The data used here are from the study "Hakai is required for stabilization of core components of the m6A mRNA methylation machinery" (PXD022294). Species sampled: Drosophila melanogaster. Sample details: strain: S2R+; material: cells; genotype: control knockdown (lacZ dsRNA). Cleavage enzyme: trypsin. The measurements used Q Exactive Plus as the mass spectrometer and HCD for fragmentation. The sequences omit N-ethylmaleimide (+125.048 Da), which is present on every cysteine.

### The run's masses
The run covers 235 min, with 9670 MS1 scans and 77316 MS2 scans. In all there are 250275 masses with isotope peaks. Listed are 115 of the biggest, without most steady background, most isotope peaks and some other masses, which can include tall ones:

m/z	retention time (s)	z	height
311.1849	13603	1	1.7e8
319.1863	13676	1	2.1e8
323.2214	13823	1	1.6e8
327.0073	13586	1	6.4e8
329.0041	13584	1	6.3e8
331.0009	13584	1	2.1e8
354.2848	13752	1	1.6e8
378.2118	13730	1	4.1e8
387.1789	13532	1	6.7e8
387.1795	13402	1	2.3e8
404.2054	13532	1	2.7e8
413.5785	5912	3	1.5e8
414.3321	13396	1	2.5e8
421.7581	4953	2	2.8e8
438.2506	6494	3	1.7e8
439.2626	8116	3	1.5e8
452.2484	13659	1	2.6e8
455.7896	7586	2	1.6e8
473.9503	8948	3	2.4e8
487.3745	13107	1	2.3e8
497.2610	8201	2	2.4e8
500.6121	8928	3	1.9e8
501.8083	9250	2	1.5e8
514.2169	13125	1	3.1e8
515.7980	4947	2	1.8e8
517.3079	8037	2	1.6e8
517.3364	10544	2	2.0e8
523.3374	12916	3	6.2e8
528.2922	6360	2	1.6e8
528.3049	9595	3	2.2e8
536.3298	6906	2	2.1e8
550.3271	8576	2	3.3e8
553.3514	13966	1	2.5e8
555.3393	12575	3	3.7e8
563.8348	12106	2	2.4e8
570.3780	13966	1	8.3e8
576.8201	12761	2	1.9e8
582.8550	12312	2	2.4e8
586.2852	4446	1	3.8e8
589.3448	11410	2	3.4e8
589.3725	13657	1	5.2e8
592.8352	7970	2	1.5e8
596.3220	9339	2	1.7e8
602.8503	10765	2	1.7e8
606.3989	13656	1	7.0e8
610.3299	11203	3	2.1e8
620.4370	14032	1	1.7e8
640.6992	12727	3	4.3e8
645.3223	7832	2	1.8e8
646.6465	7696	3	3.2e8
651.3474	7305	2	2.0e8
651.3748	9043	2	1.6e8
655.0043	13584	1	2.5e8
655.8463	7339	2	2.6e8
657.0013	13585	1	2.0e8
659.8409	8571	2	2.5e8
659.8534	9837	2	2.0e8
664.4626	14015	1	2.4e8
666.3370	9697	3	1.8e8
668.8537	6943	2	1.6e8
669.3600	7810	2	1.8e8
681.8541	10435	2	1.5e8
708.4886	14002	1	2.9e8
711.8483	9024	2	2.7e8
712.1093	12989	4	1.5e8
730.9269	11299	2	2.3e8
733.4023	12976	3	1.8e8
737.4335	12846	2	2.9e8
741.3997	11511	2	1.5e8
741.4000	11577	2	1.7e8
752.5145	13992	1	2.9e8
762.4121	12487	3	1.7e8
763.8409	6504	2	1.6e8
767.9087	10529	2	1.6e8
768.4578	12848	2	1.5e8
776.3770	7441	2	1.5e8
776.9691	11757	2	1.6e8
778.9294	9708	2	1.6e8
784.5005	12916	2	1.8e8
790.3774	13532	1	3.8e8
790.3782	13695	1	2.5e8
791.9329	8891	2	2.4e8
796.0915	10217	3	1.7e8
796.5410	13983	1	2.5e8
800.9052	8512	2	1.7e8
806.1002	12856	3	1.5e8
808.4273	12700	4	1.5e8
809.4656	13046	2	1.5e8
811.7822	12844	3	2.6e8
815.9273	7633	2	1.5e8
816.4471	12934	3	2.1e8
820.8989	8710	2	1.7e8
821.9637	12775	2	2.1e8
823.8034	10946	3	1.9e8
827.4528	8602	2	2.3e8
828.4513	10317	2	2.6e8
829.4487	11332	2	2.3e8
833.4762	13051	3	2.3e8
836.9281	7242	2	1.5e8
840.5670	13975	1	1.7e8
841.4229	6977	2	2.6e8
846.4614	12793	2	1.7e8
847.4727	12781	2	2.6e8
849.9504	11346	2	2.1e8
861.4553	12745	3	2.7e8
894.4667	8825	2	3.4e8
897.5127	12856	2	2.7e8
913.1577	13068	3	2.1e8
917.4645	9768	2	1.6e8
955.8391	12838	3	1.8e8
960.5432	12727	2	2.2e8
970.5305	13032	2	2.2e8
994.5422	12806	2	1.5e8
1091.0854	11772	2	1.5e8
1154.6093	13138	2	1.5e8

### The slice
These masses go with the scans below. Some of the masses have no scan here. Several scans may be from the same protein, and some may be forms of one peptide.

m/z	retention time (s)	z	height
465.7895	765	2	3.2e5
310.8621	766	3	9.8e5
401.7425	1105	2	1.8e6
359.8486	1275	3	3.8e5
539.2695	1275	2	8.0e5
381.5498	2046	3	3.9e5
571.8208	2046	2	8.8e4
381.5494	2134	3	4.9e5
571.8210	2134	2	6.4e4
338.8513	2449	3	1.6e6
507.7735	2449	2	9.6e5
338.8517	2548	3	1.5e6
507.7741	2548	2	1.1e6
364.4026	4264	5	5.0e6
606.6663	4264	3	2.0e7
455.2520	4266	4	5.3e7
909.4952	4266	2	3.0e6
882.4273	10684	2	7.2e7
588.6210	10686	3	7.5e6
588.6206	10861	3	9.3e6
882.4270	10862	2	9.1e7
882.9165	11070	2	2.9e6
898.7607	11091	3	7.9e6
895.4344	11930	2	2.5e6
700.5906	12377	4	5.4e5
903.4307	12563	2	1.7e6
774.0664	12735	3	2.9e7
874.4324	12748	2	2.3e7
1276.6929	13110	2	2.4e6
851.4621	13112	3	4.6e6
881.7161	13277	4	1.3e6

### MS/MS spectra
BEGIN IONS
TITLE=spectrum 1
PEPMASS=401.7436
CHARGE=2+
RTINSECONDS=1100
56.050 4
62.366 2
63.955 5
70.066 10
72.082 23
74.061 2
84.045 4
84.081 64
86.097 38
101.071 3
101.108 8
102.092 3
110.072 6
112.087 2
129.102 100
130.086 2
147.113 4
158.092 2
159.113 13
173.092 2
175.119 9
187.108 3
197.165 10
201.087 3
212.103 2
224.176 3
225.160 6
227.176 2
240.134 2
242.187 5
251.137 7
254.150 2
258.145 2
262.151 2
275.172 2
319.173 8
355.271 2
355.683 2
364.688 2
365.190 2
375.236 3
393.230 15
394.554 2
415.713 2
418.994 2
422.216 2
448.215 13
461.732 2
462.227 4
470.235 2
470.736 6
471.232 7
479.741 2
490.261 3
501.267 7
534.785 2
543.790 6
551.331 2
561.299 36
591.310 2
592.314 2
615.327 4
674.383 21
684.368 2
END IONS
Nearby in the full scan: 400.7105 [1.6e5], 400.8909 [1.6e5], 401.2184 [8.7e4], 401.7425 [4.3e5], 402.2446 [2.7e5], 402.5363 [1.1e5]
Peak labels: 175.119 [y1]; 262.151 [y2]; 319.173 [y3]; 448.215 [y4]; 561.299 [y5]; 674.383 [y6]; 242.187 [b2]; 355.271 [b3]; 158.092 [y1-NH3]; 224.176 [b2-H2O]; 225.160 [b2-NH3]; 101.108 [a1]; 393.230 [parent-NH3^2]; 84.045 [imm. E-H2O]; 84.081 [imm. K-NH3]; 86.097 [imm. L/I]; 112.087 [imm. R-NH3]
Putative peptide: KLIEGSR [very strong, 99%]

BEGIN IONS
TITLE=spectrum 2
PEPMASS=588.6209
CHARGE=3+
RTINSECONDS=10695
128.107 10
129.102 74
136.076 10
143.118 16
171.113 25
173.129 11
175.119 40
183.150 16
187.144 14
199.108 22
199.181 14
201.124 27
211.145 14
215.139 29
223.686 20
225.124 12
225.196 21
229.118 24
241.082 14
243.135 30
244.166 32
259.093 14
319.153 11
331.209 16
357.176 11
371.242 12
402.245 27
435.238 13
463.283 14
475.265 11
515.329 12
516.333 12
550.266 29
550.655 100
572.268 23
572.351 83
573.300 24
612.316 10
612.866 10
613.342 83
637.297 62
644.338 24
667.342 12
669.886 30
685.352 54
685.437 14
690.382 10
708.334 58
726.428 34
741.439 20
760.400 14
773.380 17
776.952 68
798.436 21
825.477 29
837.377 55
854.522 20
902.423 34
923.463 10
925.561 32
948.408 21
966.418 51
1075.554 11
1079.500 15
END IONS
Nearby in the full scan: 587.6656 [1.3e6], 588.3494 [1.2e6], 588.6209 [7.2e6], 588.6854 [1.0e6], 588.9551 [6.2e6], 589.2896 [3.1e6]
Peak labels: 175.119 [y1]; 435.238 [y3]; 550.266 [y4]; 637.297 [y5]; 319.153 [y5^2]; 708.334 [y6]; 837.377 [y7]; 966.418 [y8]; 1079.500 [y9]; 229.118 [b2]; 357.176 [b4]; 572.268 [b6]; 685.352 [b7]; 798.436 [b8]; 371.242 [y3-CH4SO]; 573.300 [y5-CH4SO]; 644.338 [y6-CH4SO]; 773.380 [y7-CH4SO]; 902.423 [y8-CH4SO]; 948.408 [y8-H2O]; 667.342 [b7-H2O]; 201.124 [a2]
Putative peptide: VEGASQLLEEASDM[Oxidation]LR [very strong, 99%]
Likely also present: LPTLNWIALKPNQVR (3+, m/z 588.35): 211.145 [b2]; 402.245 [y3]; 613.342 [y5]; 741.439 [y6]; 854.522 [y7]; 925.561 [y8]

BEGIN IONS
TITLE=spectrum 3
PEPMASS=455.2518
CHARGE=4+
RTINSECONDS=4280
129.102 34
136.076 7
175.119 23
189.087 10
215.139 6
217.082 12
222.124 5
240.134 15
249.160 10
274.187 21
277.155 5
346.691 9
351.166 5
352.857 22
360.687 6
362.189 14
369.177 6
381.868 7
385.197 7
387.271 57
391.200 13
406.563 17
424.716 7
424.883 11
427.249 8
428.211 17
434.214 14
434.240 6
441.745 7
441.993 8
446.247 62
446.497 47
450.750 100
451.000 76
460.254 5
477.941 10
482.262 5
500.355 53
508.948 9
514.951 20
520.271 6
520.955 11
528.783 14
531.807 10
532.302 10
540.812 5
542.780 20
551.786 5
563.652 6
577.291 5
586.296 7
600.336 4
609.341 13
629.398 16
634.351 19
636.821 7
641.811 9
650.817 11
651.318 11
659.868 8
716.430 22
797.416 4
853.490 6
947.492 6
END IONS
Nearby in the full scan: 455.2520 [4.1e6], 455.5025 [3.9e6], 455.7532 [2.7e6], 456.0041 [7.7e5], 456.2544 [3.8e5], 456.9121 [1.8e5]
Peak labels: 175.119 [y1]; 274.187 [y2]; 387.271 [y3]; 500.355 [y4]; 629.398 [y5]; 716.430 [y6]; 853.490 [y7]; 427.249 [y7^2]; 540.812 [y9^2]; 609.341 [y10^2]; 406.563 [y10^3]; 659.868 [y11^2]; 477.941 [y12^3]; 520.955 [y13^3]; 563.652 [y14^3]; 551.786 [b9^2]; 531.807 [y9-H2O^2]; 532.302 [y9-NH3^2]; 600.336 [y10-H2O^2]; 240.134 [b2-H2O]; 369.177 [b3-H2O]; 482.262 [b4-H2O]; 360.687 [b6-H2O^2]; 424.716 [b7-H2O^2]; 947.492 [b8-H2O]; 542.780 [b9-H2O^2]; 586.296 [b10-H2O^2]; 650.817 [b11-H2O^2]; 450.750 [parent-H2O^4]; 451.000 [parent-NH3^4]; 189.087 [int. SE-CO]; 215.139 [int. LT]; 217.082 [int. SE]; 651.318 [b11-H2O^2 M+1]
Putative peptide: EKELTHQVHSEILVR [very strong, 99%]

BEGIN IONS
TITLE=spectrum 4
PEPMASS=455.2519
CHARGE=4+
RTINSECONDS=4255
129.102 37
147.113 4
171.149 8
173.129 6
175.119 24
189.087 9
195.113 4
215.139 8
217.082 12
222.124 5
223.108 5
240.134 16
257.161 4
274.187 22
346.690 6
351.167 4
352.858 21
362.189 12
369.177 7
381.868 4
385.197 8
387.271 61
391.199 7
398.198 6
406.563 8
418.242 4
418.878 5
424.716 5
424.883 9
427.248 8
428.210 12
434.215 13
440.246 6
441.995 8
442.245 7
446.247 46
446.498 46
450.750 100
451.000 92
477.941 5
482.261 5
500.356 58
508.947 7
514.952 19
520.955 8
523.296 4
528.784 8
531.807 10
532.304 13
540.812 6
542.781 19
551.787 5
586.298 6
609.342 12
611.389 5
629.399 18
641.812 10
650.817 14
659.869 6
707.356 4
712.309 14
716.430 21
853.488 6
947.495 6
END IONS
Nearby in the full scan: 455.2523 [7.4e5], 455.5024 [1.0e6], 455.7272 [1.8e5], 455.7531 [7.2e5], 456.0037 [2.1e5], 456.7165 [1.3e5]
Same precursor as scan 3 and at about the same time. Recurring here: that scan's y7, y7^2, y9^2, y10^2, y10^3, y11^2, y12^3 and y13^3.
Peak labels: 175.119 [y1]; 274.187 [y2]; 387.271 [y3]; 500.356 [y4]; 629.399 [y5]; 716.430 [y6]; 853.488 [y7]; 427.248 [y7^2]; 540.812 [y9^2]; 609.342 [y10^2]; 406.563 [y10^3]; 659.869 [y11^2]; 440.246 [y11^3]; 477.941 [y12^3]; 520.955 [y13^3]; 551.787 [b9^2]; 257.161 [y2-NH3]; 611.389 [y5-H2O]; 418.242 [y7-H2O^2]; 531.807 [y9-H2O^2]; 532.304 [y9-NH3^2]; 240.134 [b2-H2O]; 369.177 [b3-H2O]; 482.261 [b4-H2O]; 424.716 [b7-H2O^2]; 947.495 [b8-H2O]; 542.781 [b9-H2O^2]; 586.298 [b10-H2O^2]; 650.817 [b11-H2O^2]; 707.356 [b12-H2O^2]; 450.750 [parent-H2O^4]; 451.000 [parent-NH3^4]; 189.087 [int. SE-CO]; 215.139 [int. LT]; 217.082 [int. SE]
Putative peptide: EKELTHQVHSEILVR [very strong, 99%]

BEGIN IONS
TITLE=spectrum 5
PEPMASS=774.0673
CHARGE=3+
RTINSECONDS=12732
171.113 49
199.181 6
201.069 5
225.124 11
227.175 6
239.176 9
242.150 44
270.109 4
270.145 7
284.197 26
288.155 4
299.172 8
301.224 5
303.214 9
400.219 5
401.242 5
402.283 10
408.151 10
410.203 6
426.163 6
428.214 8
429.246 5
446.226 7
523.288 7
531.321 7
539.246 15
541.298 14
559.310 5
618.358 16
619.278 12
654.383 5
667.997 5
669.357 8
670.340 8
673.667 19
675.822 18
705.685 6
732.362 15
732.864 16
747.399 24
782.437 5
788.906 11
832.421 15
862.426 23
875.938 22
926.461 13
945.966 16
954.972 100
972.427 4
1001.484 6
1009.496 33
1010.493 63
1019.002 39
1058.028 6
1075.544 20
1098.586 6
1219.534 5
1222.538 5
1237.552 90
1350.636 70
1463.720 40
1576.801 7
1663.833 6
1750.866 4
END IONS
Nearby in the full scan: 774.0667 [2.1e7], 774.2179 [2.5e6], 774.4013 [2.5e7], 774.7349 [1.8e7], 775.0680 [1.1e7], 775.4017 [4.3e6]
Peak labels: 303.214 [y2]; 402.283 [y3]; 531.321 [y4]; 618.358 [y5]; 747.399 [y6]; 862.426 [y7]; 1009.496 [y8]; 1237.552 [y9]; 619.278 [y9^2]; 1350.636 [y10]; 675.822 [y10^2]; 1463.720 [y11]; 732.362 [y11^2]; 1576.801 [y12]; 788.906 [y12^2]; 1663.833 [y13]; 832.421 [y13^2]; 1750.866 [y14]; 875.938 [y14^2]; 926.461 [y15^2]; 954.972 [y16^2]; 1019.002 [y17^2]; 1075.544 [y18^2]; 171.113 [b2]; 284.197 [b3]; 1219.534 [y9-H2O]; 945.966 [y16-H2O^2]; 1010.493 [y17-NH3^2]; 199.181 [int. IL-CO]; 227.175 [int. IL]; 242.150 [int. LQ]; 270.145 [int. SSL-H2O]; 288.155 [int. SSL]; 299.172 [int. LQG]; 400.219 [int. LQGT]; 401.242 [int. SSLL]; 732.864 [y11^2 M+1]
Putative peptide: GILQGTSSLLLCFDESEVRK [very strong, 99%]

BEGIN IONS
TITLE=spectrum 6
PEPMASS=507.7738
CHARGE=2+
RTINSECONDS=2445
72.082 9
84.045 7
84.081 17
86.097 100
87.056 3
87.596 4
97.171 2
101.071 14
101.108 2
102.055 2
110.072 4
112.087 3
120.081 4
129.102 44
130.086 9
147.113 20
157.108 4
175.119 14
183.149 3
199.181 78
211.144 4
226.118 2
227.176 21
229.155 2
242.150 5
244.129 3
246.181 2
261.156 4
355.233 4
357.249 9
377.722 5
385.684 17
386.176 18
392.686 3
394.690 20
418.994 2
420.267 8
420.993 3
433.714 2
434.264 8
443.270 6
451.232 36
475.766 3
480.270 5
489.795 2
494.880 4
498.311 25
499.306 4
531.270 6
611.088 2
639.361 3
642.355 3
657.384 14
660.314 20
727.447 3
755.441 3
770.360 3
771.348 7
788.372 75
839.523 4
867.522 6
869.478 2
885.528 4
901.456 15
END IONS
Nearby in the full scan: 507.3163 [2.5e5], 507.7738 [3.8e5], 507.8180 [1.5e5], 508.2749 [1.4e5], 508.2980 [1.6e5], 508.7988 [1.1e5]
Peak labels: 175.119 [y1]; 531.270 [y3]; 660.314 [y4]; 788.372 [y5]; 394.690 [y5^2]; 901.456 [y6]; 451.232 [y6^2]; 227.176 [b2]; 355.233 [b3]; 157.108 [y1-H2O]; 770.360 [y5-H2O]; 771.348 [y5-NH3]; 385.684 [y5-H2O^2]; 386.176 [y5-NH3^2]; 199.181 [a2]; 242.150 [int. IQ]; 84.045 [imm. E-H2O]; 84.081 [imm. K-NH3]; 86.097 [imm. L/I]; 101.071 [imm. Q]; 101.108 [imm. K]; 102.055 [imm. E]; 112.087 [imm. R-NH3]
Putative peptide: IIQECKR [very strong, 99%]

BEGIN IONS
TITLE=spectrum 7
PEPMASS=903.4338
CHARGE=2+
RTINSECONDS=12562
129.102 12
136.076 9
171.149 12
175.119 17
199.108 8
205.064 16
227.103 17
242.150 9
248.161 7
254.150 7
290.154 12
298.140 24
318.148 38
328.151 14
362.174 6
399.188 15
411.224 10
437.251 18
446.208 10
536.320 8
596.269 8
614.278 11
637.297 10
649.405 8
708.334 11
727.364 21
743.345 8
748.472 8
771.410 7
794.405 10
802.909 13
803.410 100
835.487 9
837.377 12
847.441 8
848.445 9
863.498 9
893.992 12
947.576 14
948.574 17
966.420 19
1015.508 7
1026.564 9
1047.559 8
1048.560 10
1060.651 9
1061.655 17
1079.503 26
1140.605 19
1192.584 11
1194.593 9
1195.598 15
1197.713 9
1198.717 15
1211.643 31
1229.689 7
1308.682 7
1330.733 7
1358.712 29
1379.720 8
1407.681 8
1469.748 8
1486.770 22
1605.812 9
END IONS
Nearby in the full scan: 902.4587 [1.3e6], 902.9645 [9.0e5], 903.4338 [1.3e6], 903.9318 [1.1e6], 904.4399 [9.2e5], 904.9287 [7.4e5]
Compared with scan 2, this peptide measures about 42.01 Da heavier. Shared peaks include that scan's y1, y5, y6, y7, y8 and y9. Moved by the same mass: that scan's b4 to 399.188, b6 to 614.278, b7 to 727.364.
Peak labels: 175.119 [y1]; 637.297 [y5]; 708.334 [y6]; 837.377 [y7]; 966.420 [y8]; 1079.503 [y9]; 1192.584 [y10]; 1407.681 [y12]; 328.151 [b3]; 399.188 [b4]; 614.278 [b6]; 727.364 [b7]; 1015.508 [y9-CH4SO]; 596.269 [b6-H2O]
Putative peptide: [Acetyl]-VEGASQLLEEASDM[Oxidation]LR [strong, 90%]

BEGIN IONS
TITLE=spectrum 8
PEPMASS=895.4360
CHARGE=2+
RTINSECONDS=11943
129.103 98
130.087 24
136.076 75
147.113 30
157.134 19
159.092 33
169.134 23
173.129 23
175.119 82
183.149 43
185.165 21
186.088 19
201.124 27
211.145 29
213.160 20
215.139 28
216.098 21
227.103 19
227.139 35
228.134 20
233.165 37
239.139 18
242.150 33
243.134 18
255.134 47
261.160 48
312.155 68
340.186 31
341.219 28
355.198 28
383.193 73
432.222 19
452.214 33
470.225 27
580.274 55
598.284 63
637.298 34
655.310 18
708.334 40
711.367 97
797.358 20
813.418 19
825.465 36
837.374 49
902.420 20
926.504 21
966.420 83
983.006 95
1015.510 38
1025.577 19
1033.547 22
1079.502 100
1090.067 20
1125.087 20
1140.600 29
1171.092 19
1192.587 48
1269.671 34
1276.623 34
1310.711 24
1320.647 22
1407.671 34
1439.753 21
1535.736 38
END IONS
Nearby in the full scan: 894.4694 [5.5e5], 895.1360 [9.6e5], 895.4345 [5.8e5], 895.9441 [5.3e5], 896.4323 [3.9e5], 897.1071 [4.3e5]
Compared with scan 2, the neutral mass is about 26.02 Da heavier. The peaks in common include that scan's y1, y5, y6, y7, y8 and y9. Shifted by that mass: that scan's b2 to 255.134, b4 to 383.193, b6 to 598.284, b7 to 711.367.
Peak labels: 175.119 [y1]; 637.298 [y5]; 708.334 [y6]; 837.374 [y7]; 966.420 [y8]; 1079.502 [y9]; 1192.587 [y10]; 1320.647 [y11]; 1407.671 [y12]; 1535.736 [y14]; 255.134 [b2]; 312.155 [b3]; 383.193 [b4]; 470.225 [b5]; 598.284 [b6]; 711.367 [b7]; 902.420 [y8-CH4SO]; 1015.510 [y9-CH4SO]; 452.214 [b5-H2O]; 580.274 [b6-H2O]; 227.139 [a2]; 355.198 [a4]; 215.139 [int. LE-CO]; 216.098 [int. SQ]; 242.150 [int. QL]; 243.134 [int. LE]
Putative peptide: [Delta:H(2)C(2)]-VEGASQLLEEASDM[Oxidation]LR [strong, 90%]

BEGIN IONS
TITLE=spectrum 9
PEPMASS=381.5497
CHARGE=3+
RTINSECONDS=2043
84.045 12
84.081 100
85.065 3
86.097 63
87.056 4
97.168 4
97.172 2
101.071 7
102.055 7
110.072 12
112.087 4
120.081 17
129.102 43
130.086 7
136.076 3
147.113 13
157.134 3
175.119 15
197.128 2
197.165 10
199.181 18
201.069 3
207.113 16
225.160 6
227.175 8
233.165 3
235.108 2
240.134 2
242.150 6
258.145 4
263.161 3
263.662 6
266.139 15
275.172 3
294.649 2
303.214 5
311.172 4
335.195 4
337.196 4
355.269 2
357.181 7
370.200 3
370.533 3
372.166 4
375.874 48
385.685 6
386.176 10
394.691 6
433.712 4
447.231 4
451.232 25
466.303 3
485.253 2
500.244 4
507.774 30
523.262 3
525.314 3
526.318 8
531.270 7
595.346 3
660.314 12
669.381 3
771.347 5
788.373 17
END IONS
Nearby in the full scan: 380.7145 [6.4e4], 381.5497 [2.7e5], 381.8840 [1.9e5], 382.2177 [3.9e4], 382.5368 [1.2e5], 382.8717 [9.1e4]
Compared with scan 6, the neutral mass is about 128.09 Da heavier. Shared peaks include that scan's y1, y3, y4, y5, y5^2 and y6^2. Shifted by that mass: that scan's b2 to 355.269 (b3 here).
Peak labels: 175.119 [y1]; 303.214 [y2]; 531.270 [y3]; 266.139 [y3^2]; 660.314 [y4]; 788.373 [y5]; 394.691 [y5^2]; 451.232 [y6^2]; 507.774 [y7^2]; 355.269 [b3]; 771.347 [y5-NH3]; 385.685 [y5-H2O^2]; 386.176 [y5-NH3^2]; 225.160 [b2-NH3]; 466.303 [b4-NH3]; 233.165 [b4-H2O^2]; 595.346 [b5-NH3]; 375.874 [parent-NH3^3]; 199.181 [int. II-CO]; 227.175 [int. II]; 242.150 [int. IQ]; 84.045 [imm. E-H2O]; 84.081 [imm. K-NH3]; 86.097 [imm. L/I]; 101.071 [imm. Q]; 102.055 [imm. E]; 112.087 [imm. R-NH3]
Putative peptide: KIIQECKR [very strong, 99%]

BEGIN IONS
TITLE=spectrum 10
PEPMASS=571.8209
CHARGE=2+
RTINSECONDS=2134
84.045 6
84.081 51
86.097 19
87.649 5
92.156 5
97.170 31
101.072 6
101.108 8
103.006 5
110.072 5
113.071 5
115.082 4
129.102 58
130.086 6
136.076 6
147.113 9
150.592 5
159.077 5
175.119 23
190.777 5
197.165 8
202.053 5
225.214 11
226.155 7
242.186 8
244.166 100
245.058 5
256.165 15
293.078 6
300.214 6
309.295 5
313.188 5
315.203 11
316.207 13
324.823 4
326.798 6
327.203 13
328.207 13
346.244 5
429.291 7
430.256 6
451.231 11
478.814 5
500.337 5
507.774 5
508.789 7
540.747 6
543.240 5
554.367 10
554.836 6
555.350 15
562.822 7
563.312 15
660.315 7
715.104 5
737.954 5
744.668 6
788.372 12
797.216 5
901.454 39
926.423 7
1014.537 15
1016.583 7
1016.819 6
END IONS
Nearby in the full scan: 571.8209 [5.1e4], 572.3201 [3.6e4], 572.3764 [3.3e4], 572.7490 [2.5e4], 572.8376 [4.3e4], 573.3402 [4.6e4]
Same neutral mass as scan 9, in a different charge state, but 2 min later. Recurring here: scan 9's y1, y4, y5, y6^2 and y7^2.
Peak labels: 175.119 [y1]; 660.315 [y4]; 788.372 [y5]; 901.454 [y6]; 451.231 [y6^2]; 1014.537 [y7]; 507.774 [y7^2]; 242.186 [b2]; 101.108 [a1]; 563.312 [parent-NH3^2]; 84.045 [imm. E-H2O]; 84.081 [imm. K-NH3]; 86.097 [imm. L/I]; 101.072 [imm. Q]
Putative peptide: KIIQECKR [strong, 95%]

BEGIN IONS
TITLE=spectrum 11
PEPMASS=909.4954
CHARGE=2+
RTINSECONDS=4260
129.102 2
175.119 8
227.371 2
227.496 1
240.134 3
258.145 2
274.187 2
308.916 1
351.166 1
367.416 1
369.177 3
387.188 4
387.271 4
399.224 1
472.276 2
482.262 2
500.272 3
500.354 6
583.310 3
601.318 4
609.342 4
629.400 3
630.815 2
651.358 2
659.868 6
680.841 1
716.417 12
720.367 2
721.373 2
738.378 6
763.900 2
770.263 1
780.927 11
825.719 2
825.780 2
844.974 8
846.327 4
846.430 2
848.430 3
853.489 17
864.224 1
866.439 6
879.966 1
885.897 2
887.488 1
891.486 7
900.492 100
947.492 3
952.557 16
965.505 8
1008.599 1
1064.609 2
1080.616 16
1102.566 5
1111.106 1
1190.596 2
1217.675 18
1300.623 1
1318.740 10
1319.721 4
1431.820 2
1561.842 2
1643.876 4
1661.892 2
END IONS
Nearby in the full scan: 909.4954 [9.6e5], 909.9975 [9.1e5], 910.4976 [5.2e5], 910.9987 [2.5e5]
The same neutral mass as scan 3, in a different charge state and at about the same time. Recurring here: that scan's y1, y2, y3, y4, y5, y7, y10^2 and y11^2.
Peak labels: 175.119 [y1]; 274.187 [y2]; 387.271 [y3]; 500.354 [y4]; 629.400 [y5]; 853.489 [y7]; 952.557 [y8]; 1080.616 [y9]; 1217.675 [y10]; 609.342 [y10^2]; 659.868 [y11^2]; 1431.820 [y12]; 780.927 [y13^2]; 844.974 [y14^2]; 258.145 [b2]; 387.188 [b3]; 500.272 [b4]; 601.318 [b5]; 738.378 [b6]; 866.439 [b7]; 965.505 [b8]; 1102.566 [b9]; 1643.876 [b14]; 651.358 [y11-NH3^2]; 240.134 [b2-H2O]; 369.177 [b3-H2O]; 482.262 [b4-H2O]; 583.310 [b5-H2O]; 720.367 [b6-H2O]; 848.430 [b7-H2O]; 947.492 [b8-H2O]; 1300.623 [b11-H2O]; 763.900 [b13-H2O^2]; 472.276 [a4]; 900.492 [parent-H2O^2]
Putative peptide: EKELTHQVHSEILVR [very strong, 99%]

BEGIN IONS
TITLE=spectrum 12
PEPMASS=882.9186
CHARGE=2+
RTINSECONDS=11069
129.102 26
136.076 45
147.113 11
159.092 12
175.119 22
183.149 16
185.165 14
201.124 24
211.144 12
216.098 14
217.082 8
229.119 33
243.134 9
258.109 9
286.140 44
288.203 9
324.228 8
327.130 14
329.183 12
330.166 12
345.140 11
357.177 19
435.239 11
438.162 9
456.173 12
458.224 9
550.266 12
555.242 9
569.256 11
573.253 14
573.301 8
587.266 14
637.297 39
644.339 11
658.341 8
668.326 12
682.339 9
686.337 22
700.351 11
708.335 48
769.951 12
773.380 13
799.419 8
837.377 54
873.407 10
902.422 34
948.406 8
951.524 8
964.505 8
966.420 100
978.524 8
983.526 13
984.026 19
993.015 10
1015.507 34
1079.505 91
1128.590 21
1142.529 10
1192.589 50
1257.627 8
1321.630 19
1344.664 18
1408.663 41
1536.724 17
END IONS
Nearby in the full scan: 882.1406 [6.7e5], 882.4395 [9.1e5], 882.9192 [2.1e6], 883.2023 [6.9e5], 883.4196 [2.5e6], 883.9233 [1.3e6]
Against scan 2, this peptide measures about 0.98 Da heavier. Shared peaks include that scan's y1, y3, y4, y5, y6, y7, y8 and y9. Shifted by that mass: that scan's b6 to 573.253, b7 to 686.337, b8 to 799.419.
Peak labels: 175.119 [y1]; 288.203 [y2]; 435.239 [y3]; 550.266 [y4]; 637.297 [y5]; 708.335 [y6]; 837.377 [y7]; 966.420 [y8]; 1079.505 [y9]; 1192.589 [y10]; 1321.630 [y11]; 1408.663 [y12]; 1536.724 [y14]; 229.119 [b2]; 286.140 [b3]; 357.177 [b4]; 573.253 [b6]; 686.337 [b7]; 799.419 [b8]; 573.301 [y5-CH4SO]; 644.339 [y6-CH4SO]; 773.380 [y7-CH4SO]; 902.422 [y8-CH4SO]; 948.406 [y8-H2O]; 1015.507 [y9-CH4SO]; 1128.590 [y10-CH4SO]; 1257.627 [y11-CH4SO]; 1344.664 [y12-CH4SO]; 555.242 [b6-H2O]; 668.326 [b7-H2O]; 201.124 [a2]; 329.183 [a4]; 658.341 [a7]; 216.098 [int. GAS]; 217.082 [int. SQ[Deamidated]]; 243.134 [int. Q[Deamidated]L]; 258.109 [int. EGA]; 330.166 [int. SQ[Deamidated]L]; 345.140 [int. EGAS]
Putative peptide: VEGASQ[Deamidated]LLEEASDM[Oxidation]LR [very strong, 99%]

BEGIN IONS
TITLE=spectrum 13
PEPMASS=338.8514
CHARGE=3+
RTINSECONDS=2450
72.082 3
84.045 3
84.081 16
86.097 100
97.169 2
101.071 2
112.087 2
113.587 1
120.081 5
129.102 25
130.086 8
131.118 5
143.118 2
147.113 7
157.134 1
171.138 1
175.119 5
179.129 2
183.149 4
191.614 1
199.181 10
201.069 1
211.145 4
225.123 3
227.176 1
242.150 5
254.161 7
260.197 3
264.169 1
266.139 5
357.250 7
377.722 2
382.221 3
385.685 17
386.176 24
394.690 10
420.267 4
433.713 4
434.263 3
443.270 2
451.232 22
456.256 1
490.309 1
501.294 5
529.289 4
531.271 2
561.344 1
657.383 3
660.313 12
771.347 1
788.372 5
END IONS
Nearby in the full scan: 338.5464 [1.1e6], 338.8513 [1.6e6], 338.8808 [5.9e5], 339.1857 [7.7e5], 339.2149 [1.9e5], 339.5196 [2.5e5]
Same neutral mass as scan 6, in a different charge state and at about the same time. The peaks in common include that scan's b2, y1, y3, y4, y5, y5^2 and y6^2.
Peak labels: 175.119 [y1]; 531.271 [y3]; 266.139 [y3^2]; 660.313 [y4]; 788.372 [y5]; 394.690 [y5^2]; 451.232 [y6^2]; 227.176 [b2]; 771.347 [y5-NH3]; 385.685 [y5-H2O^2]; 386.176 [y5-NH3^2]; 199.181 [a2]; 242.150 [int. IQ]; 84.045 [imm. E-H2O]; 84.081 [imm. K-NH3]; 86.097 [imm. L/I]; 101.071 [imm. Q]; 112.087 [imm. R-NH3]
Putative peptide: IIQECKR [very strong, 99%]
Likely also present: RPQFKPLK (3+, m/z 338.55): 147.113 [y1]; 254.161 [b2]; 260.197 [y2]; 357.250 [y3]; 382.221 [b3]; 529.289 [b4]; 657.383 [b5]

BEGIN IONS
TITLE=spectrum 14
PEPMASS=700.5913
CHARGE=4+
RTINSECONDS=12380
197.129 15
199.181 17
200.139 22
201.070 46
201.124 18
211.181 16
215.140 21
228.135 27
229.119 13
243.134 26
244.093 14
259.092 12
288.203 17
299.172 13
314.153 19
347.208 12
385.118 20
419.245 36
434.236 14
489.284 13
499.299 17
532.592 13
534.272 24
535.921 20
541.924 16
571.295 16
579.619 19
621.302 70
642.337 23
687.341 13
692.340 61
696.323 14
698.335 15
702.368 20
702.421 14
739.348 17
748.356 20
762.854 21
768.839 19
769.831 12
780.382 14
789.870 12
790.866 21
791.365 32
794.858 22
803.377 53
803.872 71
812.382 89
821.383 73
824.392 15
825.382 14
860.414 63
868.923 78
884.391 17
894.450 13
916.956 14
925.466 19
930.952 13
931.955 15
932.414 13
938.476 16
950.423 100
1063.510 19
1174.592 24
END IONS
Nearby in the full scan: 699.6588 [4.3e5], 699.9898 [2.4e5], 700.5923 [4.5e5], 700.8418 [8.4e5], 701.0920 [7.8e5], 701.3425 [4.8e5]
Peak labels: 288.203 [y2]; 419.245 [y3]; 534.272 [y4]; 621.302 [y5]; 692.340 [y6]; 821.383 [y7]; 950.423 [y8]; 1063.510 [y9]; 244.093 [b2]; 748.356 [b14^2]; 812.382 [b15^2]; 541.924 [b15^3]; 868.923 [b16^2]; 579.619 [b16^3]; 925.466 [b17^2]; 803.377 [y7-H2O]; 932.414 [y8-H2O]; 687.341 [y12-H2O^2]; 739.348 [b14-H2O^2]; 803.872 [b15-NH3^2]; 860.414 [b16-NH3^2]; 916.956 [b17-NH3^2]; 201.124 [int. VE-CO]; 215.140 [int. LE-CO]; 229.119 [int. VE]; 243.134 [int. LE]; 259.092 [int. EE]
Putative peptide: QDM[Oxidation]PSALHRVEGASQLLEEASDMLR [strong, 90%]

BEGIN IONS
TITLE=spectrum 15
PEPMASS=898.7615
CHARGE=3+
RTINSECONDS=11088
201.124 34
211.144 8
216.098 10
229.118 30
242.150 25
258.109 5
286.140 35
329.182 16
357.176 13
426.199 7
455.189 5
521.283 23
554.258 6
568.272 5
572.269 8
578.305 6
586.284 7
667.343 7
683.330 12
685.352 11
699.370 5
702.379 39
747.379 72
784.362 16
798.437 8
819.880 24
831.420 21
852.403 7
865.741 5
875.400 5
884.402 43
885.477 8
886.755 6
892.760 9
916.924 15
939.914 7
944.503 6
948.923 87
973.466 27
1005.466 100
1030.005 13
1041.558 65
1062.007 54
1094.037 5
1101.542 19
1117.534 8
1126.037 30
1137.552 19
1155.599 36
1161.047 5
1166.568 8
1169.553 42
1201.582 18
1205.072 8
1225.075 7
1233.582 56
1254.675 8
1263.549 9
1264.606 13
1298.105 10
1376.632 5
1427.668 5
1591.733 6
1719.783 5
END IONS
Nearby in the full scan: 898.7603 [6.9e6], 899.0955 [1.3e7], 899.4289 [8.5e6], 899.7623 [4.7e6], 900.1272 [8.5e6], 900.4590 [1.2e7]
Against scan 2, this peptide measures about 930.42 Da heavier. Shared peaks include scan 2's b2, b4, b6, b7 and b8. Moved by the same mass, divided by the ion's charge: scan 2's y5^2 to 784.362 (y14^2 here).
Peak labels: 747.379 [y7]; 683.330 [y12^2]; 784.362 [y14^2]; 819.880 [y15^2]; 884.402 [y16^2]; 948.923 [y17^2]; 1005.466 [y18^2]; 1062.007 [y19^2]; 1126.037 [y20^2]; 1169.553 [y21^2]; 1205.072 [y22^2]; 1233.582 [y23^2]; 1298.105 [y24^2]; 865.741 [y24^3]; 229.118 [b2]; 286.140 [b3]; 357.176 [b4]; 572.269 [b6]; 685.352 [b7]; 798.437 [b8]; 1225.075 [b23^2]; 852.403 [y16-CH4SO^2]; 875.400 [y16-H2O^2]; 916.924 [y17-CH4SO^2]; 939.914 [y17-H2O^2]; 973.466 [y18-CH4SO^2]; 1030.005 [y19-CH4SO^2]; 1094.037 [y20-CH4SO^2]; 1117.534 [y20-NH3^2]; 1137.552 [y21-CH4SO^2]; 1161.047 [y21-NH3^2]; 1201.582 [y23-CH4SO^2]; 426.199 [b5-H2O]; 554.258 [b6-H2O]; 667.343 [b7-H2O]; 201.124 [a2]; 329.182 [a4]; 892.760 [parent-H2O^3]; 216.098 [int. SQ]; 242.150 [int. QL]; 258.109 [int. EGA]
Putative peptide: VEGASQLLEEASDM[Oxidation]LRSDPYSGPAR [very strong, 99%]

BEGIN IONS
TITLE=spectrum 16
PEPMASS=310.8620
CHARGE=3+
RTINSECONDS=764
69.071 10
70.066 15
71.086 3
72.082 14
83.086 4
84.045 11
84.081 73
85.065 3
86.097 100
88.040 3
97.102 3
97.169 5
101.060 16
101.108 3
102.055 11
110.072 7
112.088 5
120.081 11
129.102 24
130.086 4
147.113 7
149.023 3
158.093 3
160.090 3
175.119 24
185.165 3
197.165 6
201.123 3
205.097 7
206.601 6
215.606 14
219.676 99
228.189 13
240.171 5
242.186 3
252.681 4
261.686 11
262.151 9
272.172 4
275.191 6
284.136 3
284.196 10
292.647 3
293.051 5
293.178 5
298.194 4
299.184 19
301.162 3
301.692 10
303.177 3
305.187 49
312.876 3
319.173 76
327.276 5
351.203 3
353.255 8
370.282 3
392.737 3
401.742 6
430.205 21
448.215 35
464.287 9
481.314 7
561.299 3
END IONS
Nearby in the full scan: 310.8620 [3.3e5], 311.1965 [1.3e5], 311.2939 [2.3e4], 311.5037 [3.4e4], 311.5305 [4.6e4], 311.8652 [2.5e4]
Compared with scan 1, this peptide measures about 128.09 Da heavier. Shared peaks include that scan's y1, y2, y3, y4 and y5. Moved by the same mass: scan 1's b2 to 370.282 (b3 here).
Peak labels: 175.119 [y1]; 262.151 [y2]; 319.173 [y3]; 160.090 [y3^2]; 448.215 [y4]; 561.299 [y5]; 401.742 [y7^2]; 129.102 [b2^2]; 370.282 [b3]; 242.186 [b4^2]; 158.093 [y1-NH3]; 301.162 [y3-H2O]; 430.205 [y4-H2O]; 215.606 [y4-H2O^2]; 392.737 [y7-H2O^2]; 240.171 [b2-NH3]; 353.255 [b3-NH3]; 298.194 [b5-NH3^2]; 101.108 [a1]; 305.187 [parent-NH3^3]; 84.045 [imm. E-H2O]; 84.081 [imm. K-NH3]; 86.097 [imm. L/I]; 102.055 [imm. E]; 112.088 [imm. R-NH3]
Putative peptide: KKLIEGSR [very strong, 99%]

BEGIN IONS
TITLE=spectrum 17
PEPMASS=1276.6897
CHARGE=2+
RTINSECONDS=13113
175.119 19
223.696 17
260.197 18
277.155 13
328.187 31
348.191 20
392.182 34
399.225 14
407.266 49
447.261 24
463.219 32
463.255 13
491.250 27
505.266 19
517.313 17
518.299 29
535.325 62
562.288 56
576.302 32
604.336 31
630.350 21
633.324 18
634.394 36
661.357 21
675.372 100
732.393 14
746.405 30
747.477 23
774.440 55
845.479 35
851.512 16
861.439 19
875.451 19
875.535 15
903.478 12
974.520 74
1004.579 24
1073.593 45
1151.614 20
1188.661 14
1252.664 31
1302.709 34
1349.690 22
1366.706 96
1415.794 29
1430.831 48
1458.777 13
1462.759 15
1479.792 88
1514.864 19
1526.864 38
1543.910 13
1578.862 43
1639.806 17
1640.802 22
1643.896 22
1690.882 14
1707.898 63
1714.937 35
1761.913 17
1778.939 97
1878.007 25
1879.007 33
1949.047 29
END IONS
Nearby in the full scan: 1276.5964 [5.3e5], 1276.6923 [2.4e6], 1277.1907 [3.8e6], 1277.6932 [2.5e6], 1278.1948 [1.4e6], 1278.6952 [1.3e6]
Peak labels: 260.197 [y2]; 407.266 [y3]; 535.325 [y4]; 634.394 [y5]; 747.477 [y6]; 875.535 [y7]; 1004.579 [y8]; 1151.614 [y9]; 1252.664 [y10]; 1366.706 [y11]; 1479.792 [y12]; 1578.862 [y13]; 1707.898 [y14]; 1778.939 [y15]; 1878.007 [y16]; 1949.047 [y17]; 328.187 [b3]; 491.250 [b4]; 604.336 [b5]; 675.372 [b6]; 774.440 [b7]; 845.479 [b8]; 974.520 [b9]; 1073.593 [b10]; 517.313 [y4-H2O]; 518.299 [y4-NH3]; 1188.661 [y10-CH4SO]; 1302.709 [y11-CH4SO]; 1349.690 [y11-NH3]; 1415.794 [y12-CH4SO]; 1462.759 [y12-NH3]; 1514.864 [y13-CH4SO]; 1643.896 [y14-CH4SO]; 1690.882 [y14-NH3]; 1714.937 [y15-CH4SO]; 1761.913 [y15-NH3]; 463.255 [a4]; 277.155 [int. YL]; 348.191 [int. YLA]; 392.182 [int. LDY]; 399.225 [int. VAEV]; 447.261 [int. YLAV]; 463.219 [int. DYLA]; 505.266 [int. LDYL]; 1879.007 [y16 M+1]
Putative peptide: VLDYLAVAEVINTM[Oxidation]EQLVQFLK [very strong, 99%]

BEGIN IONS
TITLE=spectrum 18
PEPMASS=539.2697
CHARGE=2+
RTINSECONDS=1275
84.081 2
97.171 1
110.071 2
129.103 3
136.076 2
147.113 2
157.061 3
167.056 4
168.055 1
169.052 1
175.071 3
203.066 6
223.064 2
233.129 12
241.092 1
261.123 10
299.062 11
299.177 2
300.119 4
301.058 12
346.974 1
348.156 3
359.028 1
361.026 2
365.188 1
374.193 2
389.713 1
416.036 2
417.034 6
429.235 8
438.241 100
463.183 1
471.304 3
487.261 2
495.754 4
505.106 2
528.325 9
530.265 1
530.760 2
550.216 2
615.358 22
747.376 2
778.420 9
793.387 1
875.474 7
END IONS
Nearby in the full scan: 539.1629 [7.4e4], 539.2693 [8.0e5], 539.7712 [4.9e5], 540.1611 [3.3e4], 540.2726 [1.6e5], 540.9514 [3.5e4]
Peak labels: 147.113 [y1]; 471.304 [y4]; 528.325 [y5]; 615.358 [y6]; 778.420 [y7]; 389.713 [y7^2]; 875.474 [y8]; 438.241 [y8^2]; 495.754 [y9^2]; 203.066 [b2]; 300.119 [b3]; 463.183 [b4]; 550.216 [b5]; 129.103 [y1-H2O]; 299.177 [y6-H2O^2]; 429.235 [y8-H2O^2]; 175.071 [a2]; 530.265 [parent-H2O^2]; 530.760 [parent-NH3^2]; 233.129 [int. PY-CO]; 261.123 [int. PY]; 348.156 [int. PYS]; 84.081 [imm. K-NH3]; 136.076 [imm. Y]
Putative peptide: SDPYSGPARK [very strong, 99%]

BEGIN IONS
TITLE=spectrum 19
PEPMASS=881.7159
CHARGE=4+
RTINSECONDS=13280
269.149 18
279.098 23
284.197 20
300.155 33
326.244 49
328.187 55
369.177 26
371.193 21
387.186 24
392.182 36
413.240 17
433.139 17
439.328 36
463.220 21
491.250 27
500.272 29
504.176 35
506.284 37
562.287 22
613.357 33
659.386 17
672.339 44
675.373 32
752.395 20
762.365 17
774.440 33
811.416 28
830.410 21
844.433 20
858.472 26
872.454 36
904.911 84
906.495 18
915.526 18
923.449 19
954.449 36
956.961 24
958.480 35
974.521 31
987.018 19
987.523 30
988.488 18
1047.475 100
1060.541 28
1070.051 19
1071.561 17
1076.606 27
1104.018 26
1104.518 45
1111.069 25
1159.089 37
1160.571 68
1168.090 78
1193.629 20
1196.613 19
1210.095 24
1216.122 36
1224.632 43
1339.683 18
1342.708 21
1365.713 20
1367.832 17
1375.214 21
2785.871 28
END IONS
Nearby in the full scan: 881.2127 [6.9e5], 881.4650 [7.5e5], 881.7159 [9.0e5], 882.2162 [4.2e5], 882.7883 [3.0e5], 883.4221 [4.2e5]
Peak labels: 672.339 [y5]; 872.454 [y7]; 752.395 [y12^2]; 858.472 [y14^2]; 987.018 [y16^2]; 1060.541 [y17^2]; 1111.069 [y18^2]; 1168.090 [y19^2]; 1224.632 [y20^2]; 328.187 [b3]; 491.250 [b4]; 675.373 [b6]; 774.440 [b7]; 974.521 [b9]; 1159.089 [y19-H2O^2]; 1216.122 [y20-NH3^2]; 284.197 [int. LAV]; 300.155 [int. VAE]; 371.193 [int. EQL]; 392.182 [int. LDY]; 413.240 [int. AEVI]; 463.220 [int. DYLA]; 987.523 [y16^2 M+1]
Putative peptide: VLDYLAVAEVINTM[Oxidation]EQLVQFLKDLSPCLSK via the M+3 peak [strong, 90%]

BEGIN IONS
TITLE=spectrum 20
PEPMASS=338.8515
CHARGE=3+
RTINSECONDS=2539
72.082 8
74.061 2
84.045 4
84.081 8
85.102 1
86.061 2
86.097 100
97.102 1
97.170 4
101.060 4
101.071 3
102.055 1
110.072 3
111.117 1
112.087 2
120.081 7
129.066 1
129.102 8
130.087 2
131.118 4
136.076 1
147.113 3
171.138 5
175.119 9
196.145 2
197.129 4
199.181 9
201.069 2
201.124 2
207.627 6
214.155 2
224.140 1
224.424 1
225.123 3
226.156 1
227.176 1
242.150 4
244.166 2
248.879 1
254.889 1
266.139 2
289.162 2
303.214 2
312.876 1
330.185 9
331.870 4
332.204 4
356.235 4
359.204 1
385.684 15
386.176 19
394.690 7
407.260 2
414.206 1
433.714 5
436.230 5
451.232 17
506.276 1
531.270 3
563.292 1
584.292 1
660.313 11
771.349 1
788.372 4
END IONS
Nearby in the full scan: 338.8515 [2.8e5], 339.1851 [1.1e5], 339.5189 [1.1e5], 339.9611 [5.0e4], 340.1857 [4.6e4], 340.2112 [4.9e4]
The same precursor as scan 13. Recurring here: scan 13's b2, y1, y3, y3^2, y4, y5, y5^2 and y6^2.
Peak labels: 175.119 [y1]; 303.214 [y2]; 531.270 [y3]; 266.139 [y3^2]; 660.313 [y4]; 788.372 [y5]; 394.690 [y5^2]; 451.232 [y6^2]; 227.176 [b2]; 771.349 [y5-NH3]; 385.684 [y5-H2O^2]; 386.176 [y5-NH3^2]; 199.181 [a2]; 214.155 [int. IQ-CO]; 242.150 [int. IQ]; 84.045 [imm. E-H2O]; 84.081 [imm. K-NH3]; 86.097 [imm. L/I]; 101.071 [imm. Q]; 102.055 [imm. E]; 112.087 [imm. R-NH3]
Putative peptide: IIQECKR [very strong, 99%]

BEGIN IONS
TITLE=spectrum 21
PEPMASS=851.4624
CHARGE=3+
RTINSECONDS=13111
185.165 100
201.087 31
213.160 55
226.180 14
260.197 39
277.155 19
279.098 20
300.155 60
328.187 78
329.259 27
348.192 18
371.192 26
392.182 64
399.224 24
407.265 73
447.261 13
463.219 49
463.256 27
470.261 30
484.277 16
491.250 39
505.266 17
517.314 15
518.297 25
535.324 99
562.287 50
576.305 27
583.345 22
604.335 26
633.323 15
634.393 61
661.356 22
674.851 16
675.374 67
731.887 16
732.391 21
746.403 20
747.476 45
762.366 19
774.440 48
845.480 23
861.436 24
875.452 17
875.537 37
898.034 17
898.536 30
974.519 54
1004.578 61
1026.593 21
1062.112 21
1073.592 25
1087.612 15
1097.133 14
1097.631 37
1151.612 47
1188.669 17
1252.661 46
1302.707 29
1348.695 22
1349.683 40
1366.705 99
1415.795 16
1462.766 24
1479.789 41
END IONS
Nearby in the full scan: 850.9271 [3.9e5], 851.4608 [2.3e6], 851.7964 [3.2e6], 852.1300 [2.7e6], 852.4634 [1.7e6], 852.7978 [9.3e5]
The same neutral mass as scan 17, in a different charge state and at about the same time. The peaks in common include scan 17's y5, y6, y7, y8, y9, y10, y11 and y12.
Peak labels: 260.197 [y2]; 407.265 [y3]; 535.324 [y4]; 634.393 [y5]; 747.476 [y6]; 875.537 [y7]; 1004.578 [y8]; 1151.612 [y9]; 576.305 [y9^2]; 1252.661 [y10]; 1366.705 [y11]; 1479.789 [y12]; 213.160 [b2]; 328.187 [b3]; 491.250 [b4]; 604.335 [b5]; 675.374 [b6]; 774.440 [b7]; 845.480 [b8]; 974.519 [b9]; 1073.592 [b10]; 517.314 [y4-H2O]; 518.297 [y4-NH3]; 1087.612 [y9-CH4SO]; 1188.669 [y10-CH4SO]; 1302.707 [y11-CH4SO]; 1348.695 [y11-H2O]; 1349.683 [y11-NH3]; 674.851 [y11-H2O^2]; 1415.795 [y12-CH4SO]; 1462.766 [y12-NH3]; 731.887 [y12-NH3^2]; 185.165 [a2]; 463.256 [a4]; 201.087 [int. AE]; 277.155 [int. YL]; 279.098 [int. DY]; 300.155 [int. VAE]; 348.192 [int. YLA]; 371.192 [int. EQL]; 392.182 [int. LDY]; 399.224 [int. VAEV]; 447.261 [int. YLAV]; 463.219 [int. DYLA]; 470.261 [int. EQLV]; 505.266 [int. LDYL]; 732.391 [y12-NH3^2 M+1]
Putative peptide: VLDYLAVAEVINTM[Oxidation]EQLVQFLK [very strong, 99%]

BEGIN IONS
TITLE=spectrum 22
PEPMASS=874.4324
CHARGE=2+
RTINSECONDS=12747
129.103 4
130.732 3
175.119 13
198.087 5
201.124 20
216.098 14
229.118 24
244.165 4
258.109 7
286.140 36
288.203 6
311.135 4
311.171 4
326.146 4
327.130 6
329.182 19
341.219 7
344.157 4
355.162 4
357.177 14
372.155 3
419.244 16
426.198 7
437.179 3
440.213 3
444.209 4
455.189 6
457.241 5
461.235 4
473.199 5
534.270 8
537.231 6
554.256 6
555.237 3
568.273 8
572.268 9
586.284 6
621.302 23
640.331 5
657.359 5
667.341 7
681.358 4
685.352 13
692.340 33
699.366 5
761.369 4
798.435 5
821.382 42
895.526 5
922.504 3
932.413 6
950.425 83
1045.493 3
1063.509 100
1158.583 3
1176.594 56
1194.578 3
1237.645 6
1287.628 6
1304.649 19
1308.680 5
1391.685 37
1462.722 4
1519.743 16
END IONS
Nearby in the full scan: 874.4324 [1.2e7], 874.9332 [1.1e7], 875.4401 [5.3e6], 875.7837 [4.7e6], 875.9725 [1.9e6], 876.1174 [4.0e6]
Against scan 2, the neutral mass is about 15.99 Da lighter. Shared peaks include that scan's b2, b4, b6, b7, b8 and y1. Shifted by that mass: scan 2's y3 to 419.244, y4 to 534.270, y5 to 621.302, y6 to 692.340, y7 to 821.382.
Peak labels: 175.119 [y1]; 288.203 [y2]; 419.244 [y3]; 534.270 [y4]; 621.302 [y5]; 692.340 [y6]; 821.382 [y7]; 950.425 [y8]; 1063.509 [y9]; 1176.594 [y10]; 1304.649 [y11]; 1391.685 [y12]; 1462.722 [y13]; 1519.743 [y14]; 229.118 [b2]; 286.140 [b3]; 357.177 [b4]; 444.209 [b5]; 572.268 [b6]; 685.352 [b7]; 798.435 [b8]; 932.413 [y8-H2O]; 1045.493 [y9-H2O]; 1158.583 [y10-H2O]; 1287.628 [y11-NH3]; 426.198 [b5-H2O]; 554.256 [b6-H2O]; 555.237 [b6-NH3]; 667.341 [b7-H2O]; 201.124 [a2]; 329.182 [a4]; 657.359 [a7]; 198.087 [int. SQ-H2O]; 216.098 [int. SQ]; 258.109 [int. EGA]; 344.157 [int. GASQ]
Putative peptide: VEGASQLLEEASDMLR [very strong, 99%]

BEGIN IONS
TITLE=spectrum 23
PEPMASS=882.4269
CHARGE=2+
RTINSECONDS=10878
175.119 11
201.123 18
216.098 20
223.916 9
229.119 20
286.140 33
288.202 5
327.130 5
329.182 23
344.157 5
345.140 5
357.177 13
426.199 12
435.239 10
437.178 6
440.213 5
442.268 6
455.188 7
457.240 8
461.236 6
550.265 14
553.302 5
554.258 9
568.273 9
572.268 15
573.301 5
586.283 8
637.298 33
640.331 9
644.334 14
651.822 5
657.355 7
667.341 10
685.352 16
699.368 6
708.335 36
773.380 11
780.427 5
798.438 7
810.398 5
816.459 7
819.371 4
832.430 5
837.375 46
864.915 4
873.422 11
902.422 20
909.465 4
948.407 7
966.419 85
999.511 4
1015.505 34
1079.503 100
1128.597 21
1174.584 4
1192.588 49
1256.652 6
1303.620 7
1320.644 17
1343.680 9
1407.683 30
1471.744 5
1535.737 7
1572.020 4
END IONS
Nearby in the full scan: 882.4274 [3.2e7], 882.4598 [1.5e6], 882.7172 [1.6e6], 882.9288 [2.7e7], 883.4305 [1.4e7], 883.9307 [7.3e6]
The same neutral mass as scan 2, in a different charge state, but 3 min later. Shared peaks include that scan's y1, y3, y4, y5, y6, y7, y8 and y9.
Peak labels: 175.119 [y1]; 288.202 [y2]; 435.239 [y3]; 550.265 [y4]; 637.298 [y5]; 708.335 [y6]; 837.375 [y7]; 966.419 [y8]; 1079.503 [y9]; 1192.588 [y10]; 1320.644 [y11]; 1407.683 [y12]; 1535.737 [y14]; 229.119 [b2]; 286.140 [b3]; 357.177 [b4]; 572.268 [b6]; 685.352 [b7]; 798.438 [b8]; 573.301 [y5-CH4SO]; 644.334 [y6-CH4SO]; 773.380 [y7-CH4SO]; 819.371 [y7-H2O]; 902.422 [y8-CH4SO]; 948.407 [y8-H2O]; 1015.505 [y9-CH4SO]; 1128.597 [y10-CH4SO]; 1174.584 [y10-H2O]; 1256.652 [y11-CH4SO]; 1303.620 [y11-NH3]; 651.822 [y11-H2O^2]; 1343.680 [y12-CH4SO]; 1471.744 [y14-CH4SO]; 426.199 [b5-H2O]; 554.258 [b6-H2O]; 667.341 [b7-H2O]; 780.427 [b8-H2O]; 909.465 [b9-H2O]; 201.123 [a2]; 329.182 [a4]; 657.355 [a7]; 873.422 [parent-H2O^2]; 216.098 [int. SQ]; 344.157 [int. GASQ]; 345.140 [int. EGAS]; 442.268 [int. SQLL]
Putative peptide: VEGASQLLEEASDM[Oxidation]LR [very strong, 99%]

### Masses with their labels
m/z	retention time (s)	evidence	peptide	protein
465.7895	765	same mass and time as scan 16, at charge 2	KKLIEGSR	Vinc
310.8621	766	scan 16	KKLIEGSR	Vinc
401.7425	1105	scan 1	KLIEGSR	Vinc
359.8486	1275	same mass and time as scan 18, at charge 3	SDPYSGPARK	Vinc
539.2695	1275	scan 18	SDPYSGPARK	Vinc
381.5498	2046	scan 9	KIIQECKR	Vinc
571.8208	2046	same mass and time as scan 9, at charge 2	KIIQECKR	Vinc
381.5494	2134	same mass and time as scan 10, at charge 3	KIIQECKR	Vinc
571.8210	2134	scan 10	KIIQECKR	Vinc
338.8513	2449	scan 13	IIQECKR	Vinc
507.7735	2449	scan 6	IIQECKR	Vinc
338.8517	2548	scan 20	IIQECKR	Vinc
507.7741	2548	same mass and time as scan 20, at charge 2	IIQECKR	Vinc
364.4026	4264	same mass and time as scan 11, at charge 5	EKELTHQVHSEILVR	Vinc
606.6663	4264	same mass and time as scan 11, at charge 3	EKELTHQVHSEILVR	Vinc
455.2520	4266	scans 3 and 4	EKELTHQVHSEILVR	Vinc
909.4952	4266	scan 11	EKELTHQVHSEILVR	Vinc
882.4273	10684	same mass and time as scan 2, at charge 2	VEGASQLLEEASDM[Oxidation]LR	Vinc
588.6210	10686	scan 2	VEGASQLLEEASDM[Oxidation]LR	Vinc
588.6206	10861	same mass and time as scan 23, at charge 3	VEGASQLLEEASDM[Oxidation]LR	Vinc
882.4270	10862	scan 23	VEGASQLLEEASDM[Oxidation]LR	Vinc
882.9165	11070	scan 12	VEGASQ[Deamidated]LLEEASDM[Oxidation]LR	Vinc
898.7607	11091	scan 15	VEGASQLLEEASDM[Oxidation]LRSDPYSGPAR	Vinc
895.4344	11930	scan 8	[Delta:H(2)C(2)]-VEGASQLLEEASDM[Oxidation]LR	Vinc
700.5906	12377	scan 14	QDM[Oxidation]PSALHRVEGASQLLEEASDMLR	Vinc
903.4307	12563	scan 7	[Acetyl]-VEGASQLLEEASDM[Oxidation]LR	Vinc
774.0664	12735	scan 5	GILQGTSSLLLCFDESEVRK	Vinc
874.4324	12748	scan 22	VEGASQLLEEASDMLR	Vinc
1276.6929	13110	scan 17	VLDYLAVAEVINTM[Oxidation]EQLVQFLK	Vinc
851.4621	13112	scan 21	VLDYLAVAEVINTM[Oxidation]EQLVQFLK	Vinc
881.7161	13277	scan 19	VLDYLAVAEVINTM[Oxidation]EQLVQFLKDLSPCLSK via the M+3 peak	Vinc

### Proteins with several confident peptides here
- Scans 1, 2, 3, 4, 5, 6, 7, 8, 9, 10, 11, 12, 13, 14, 15, 16, 17, 18, 19, 20, 21, 22 and 23: 12 peptides of Vinculin (Vinc, O46037). These scans cover residues 71-169 and 178-192 of its 961 residues.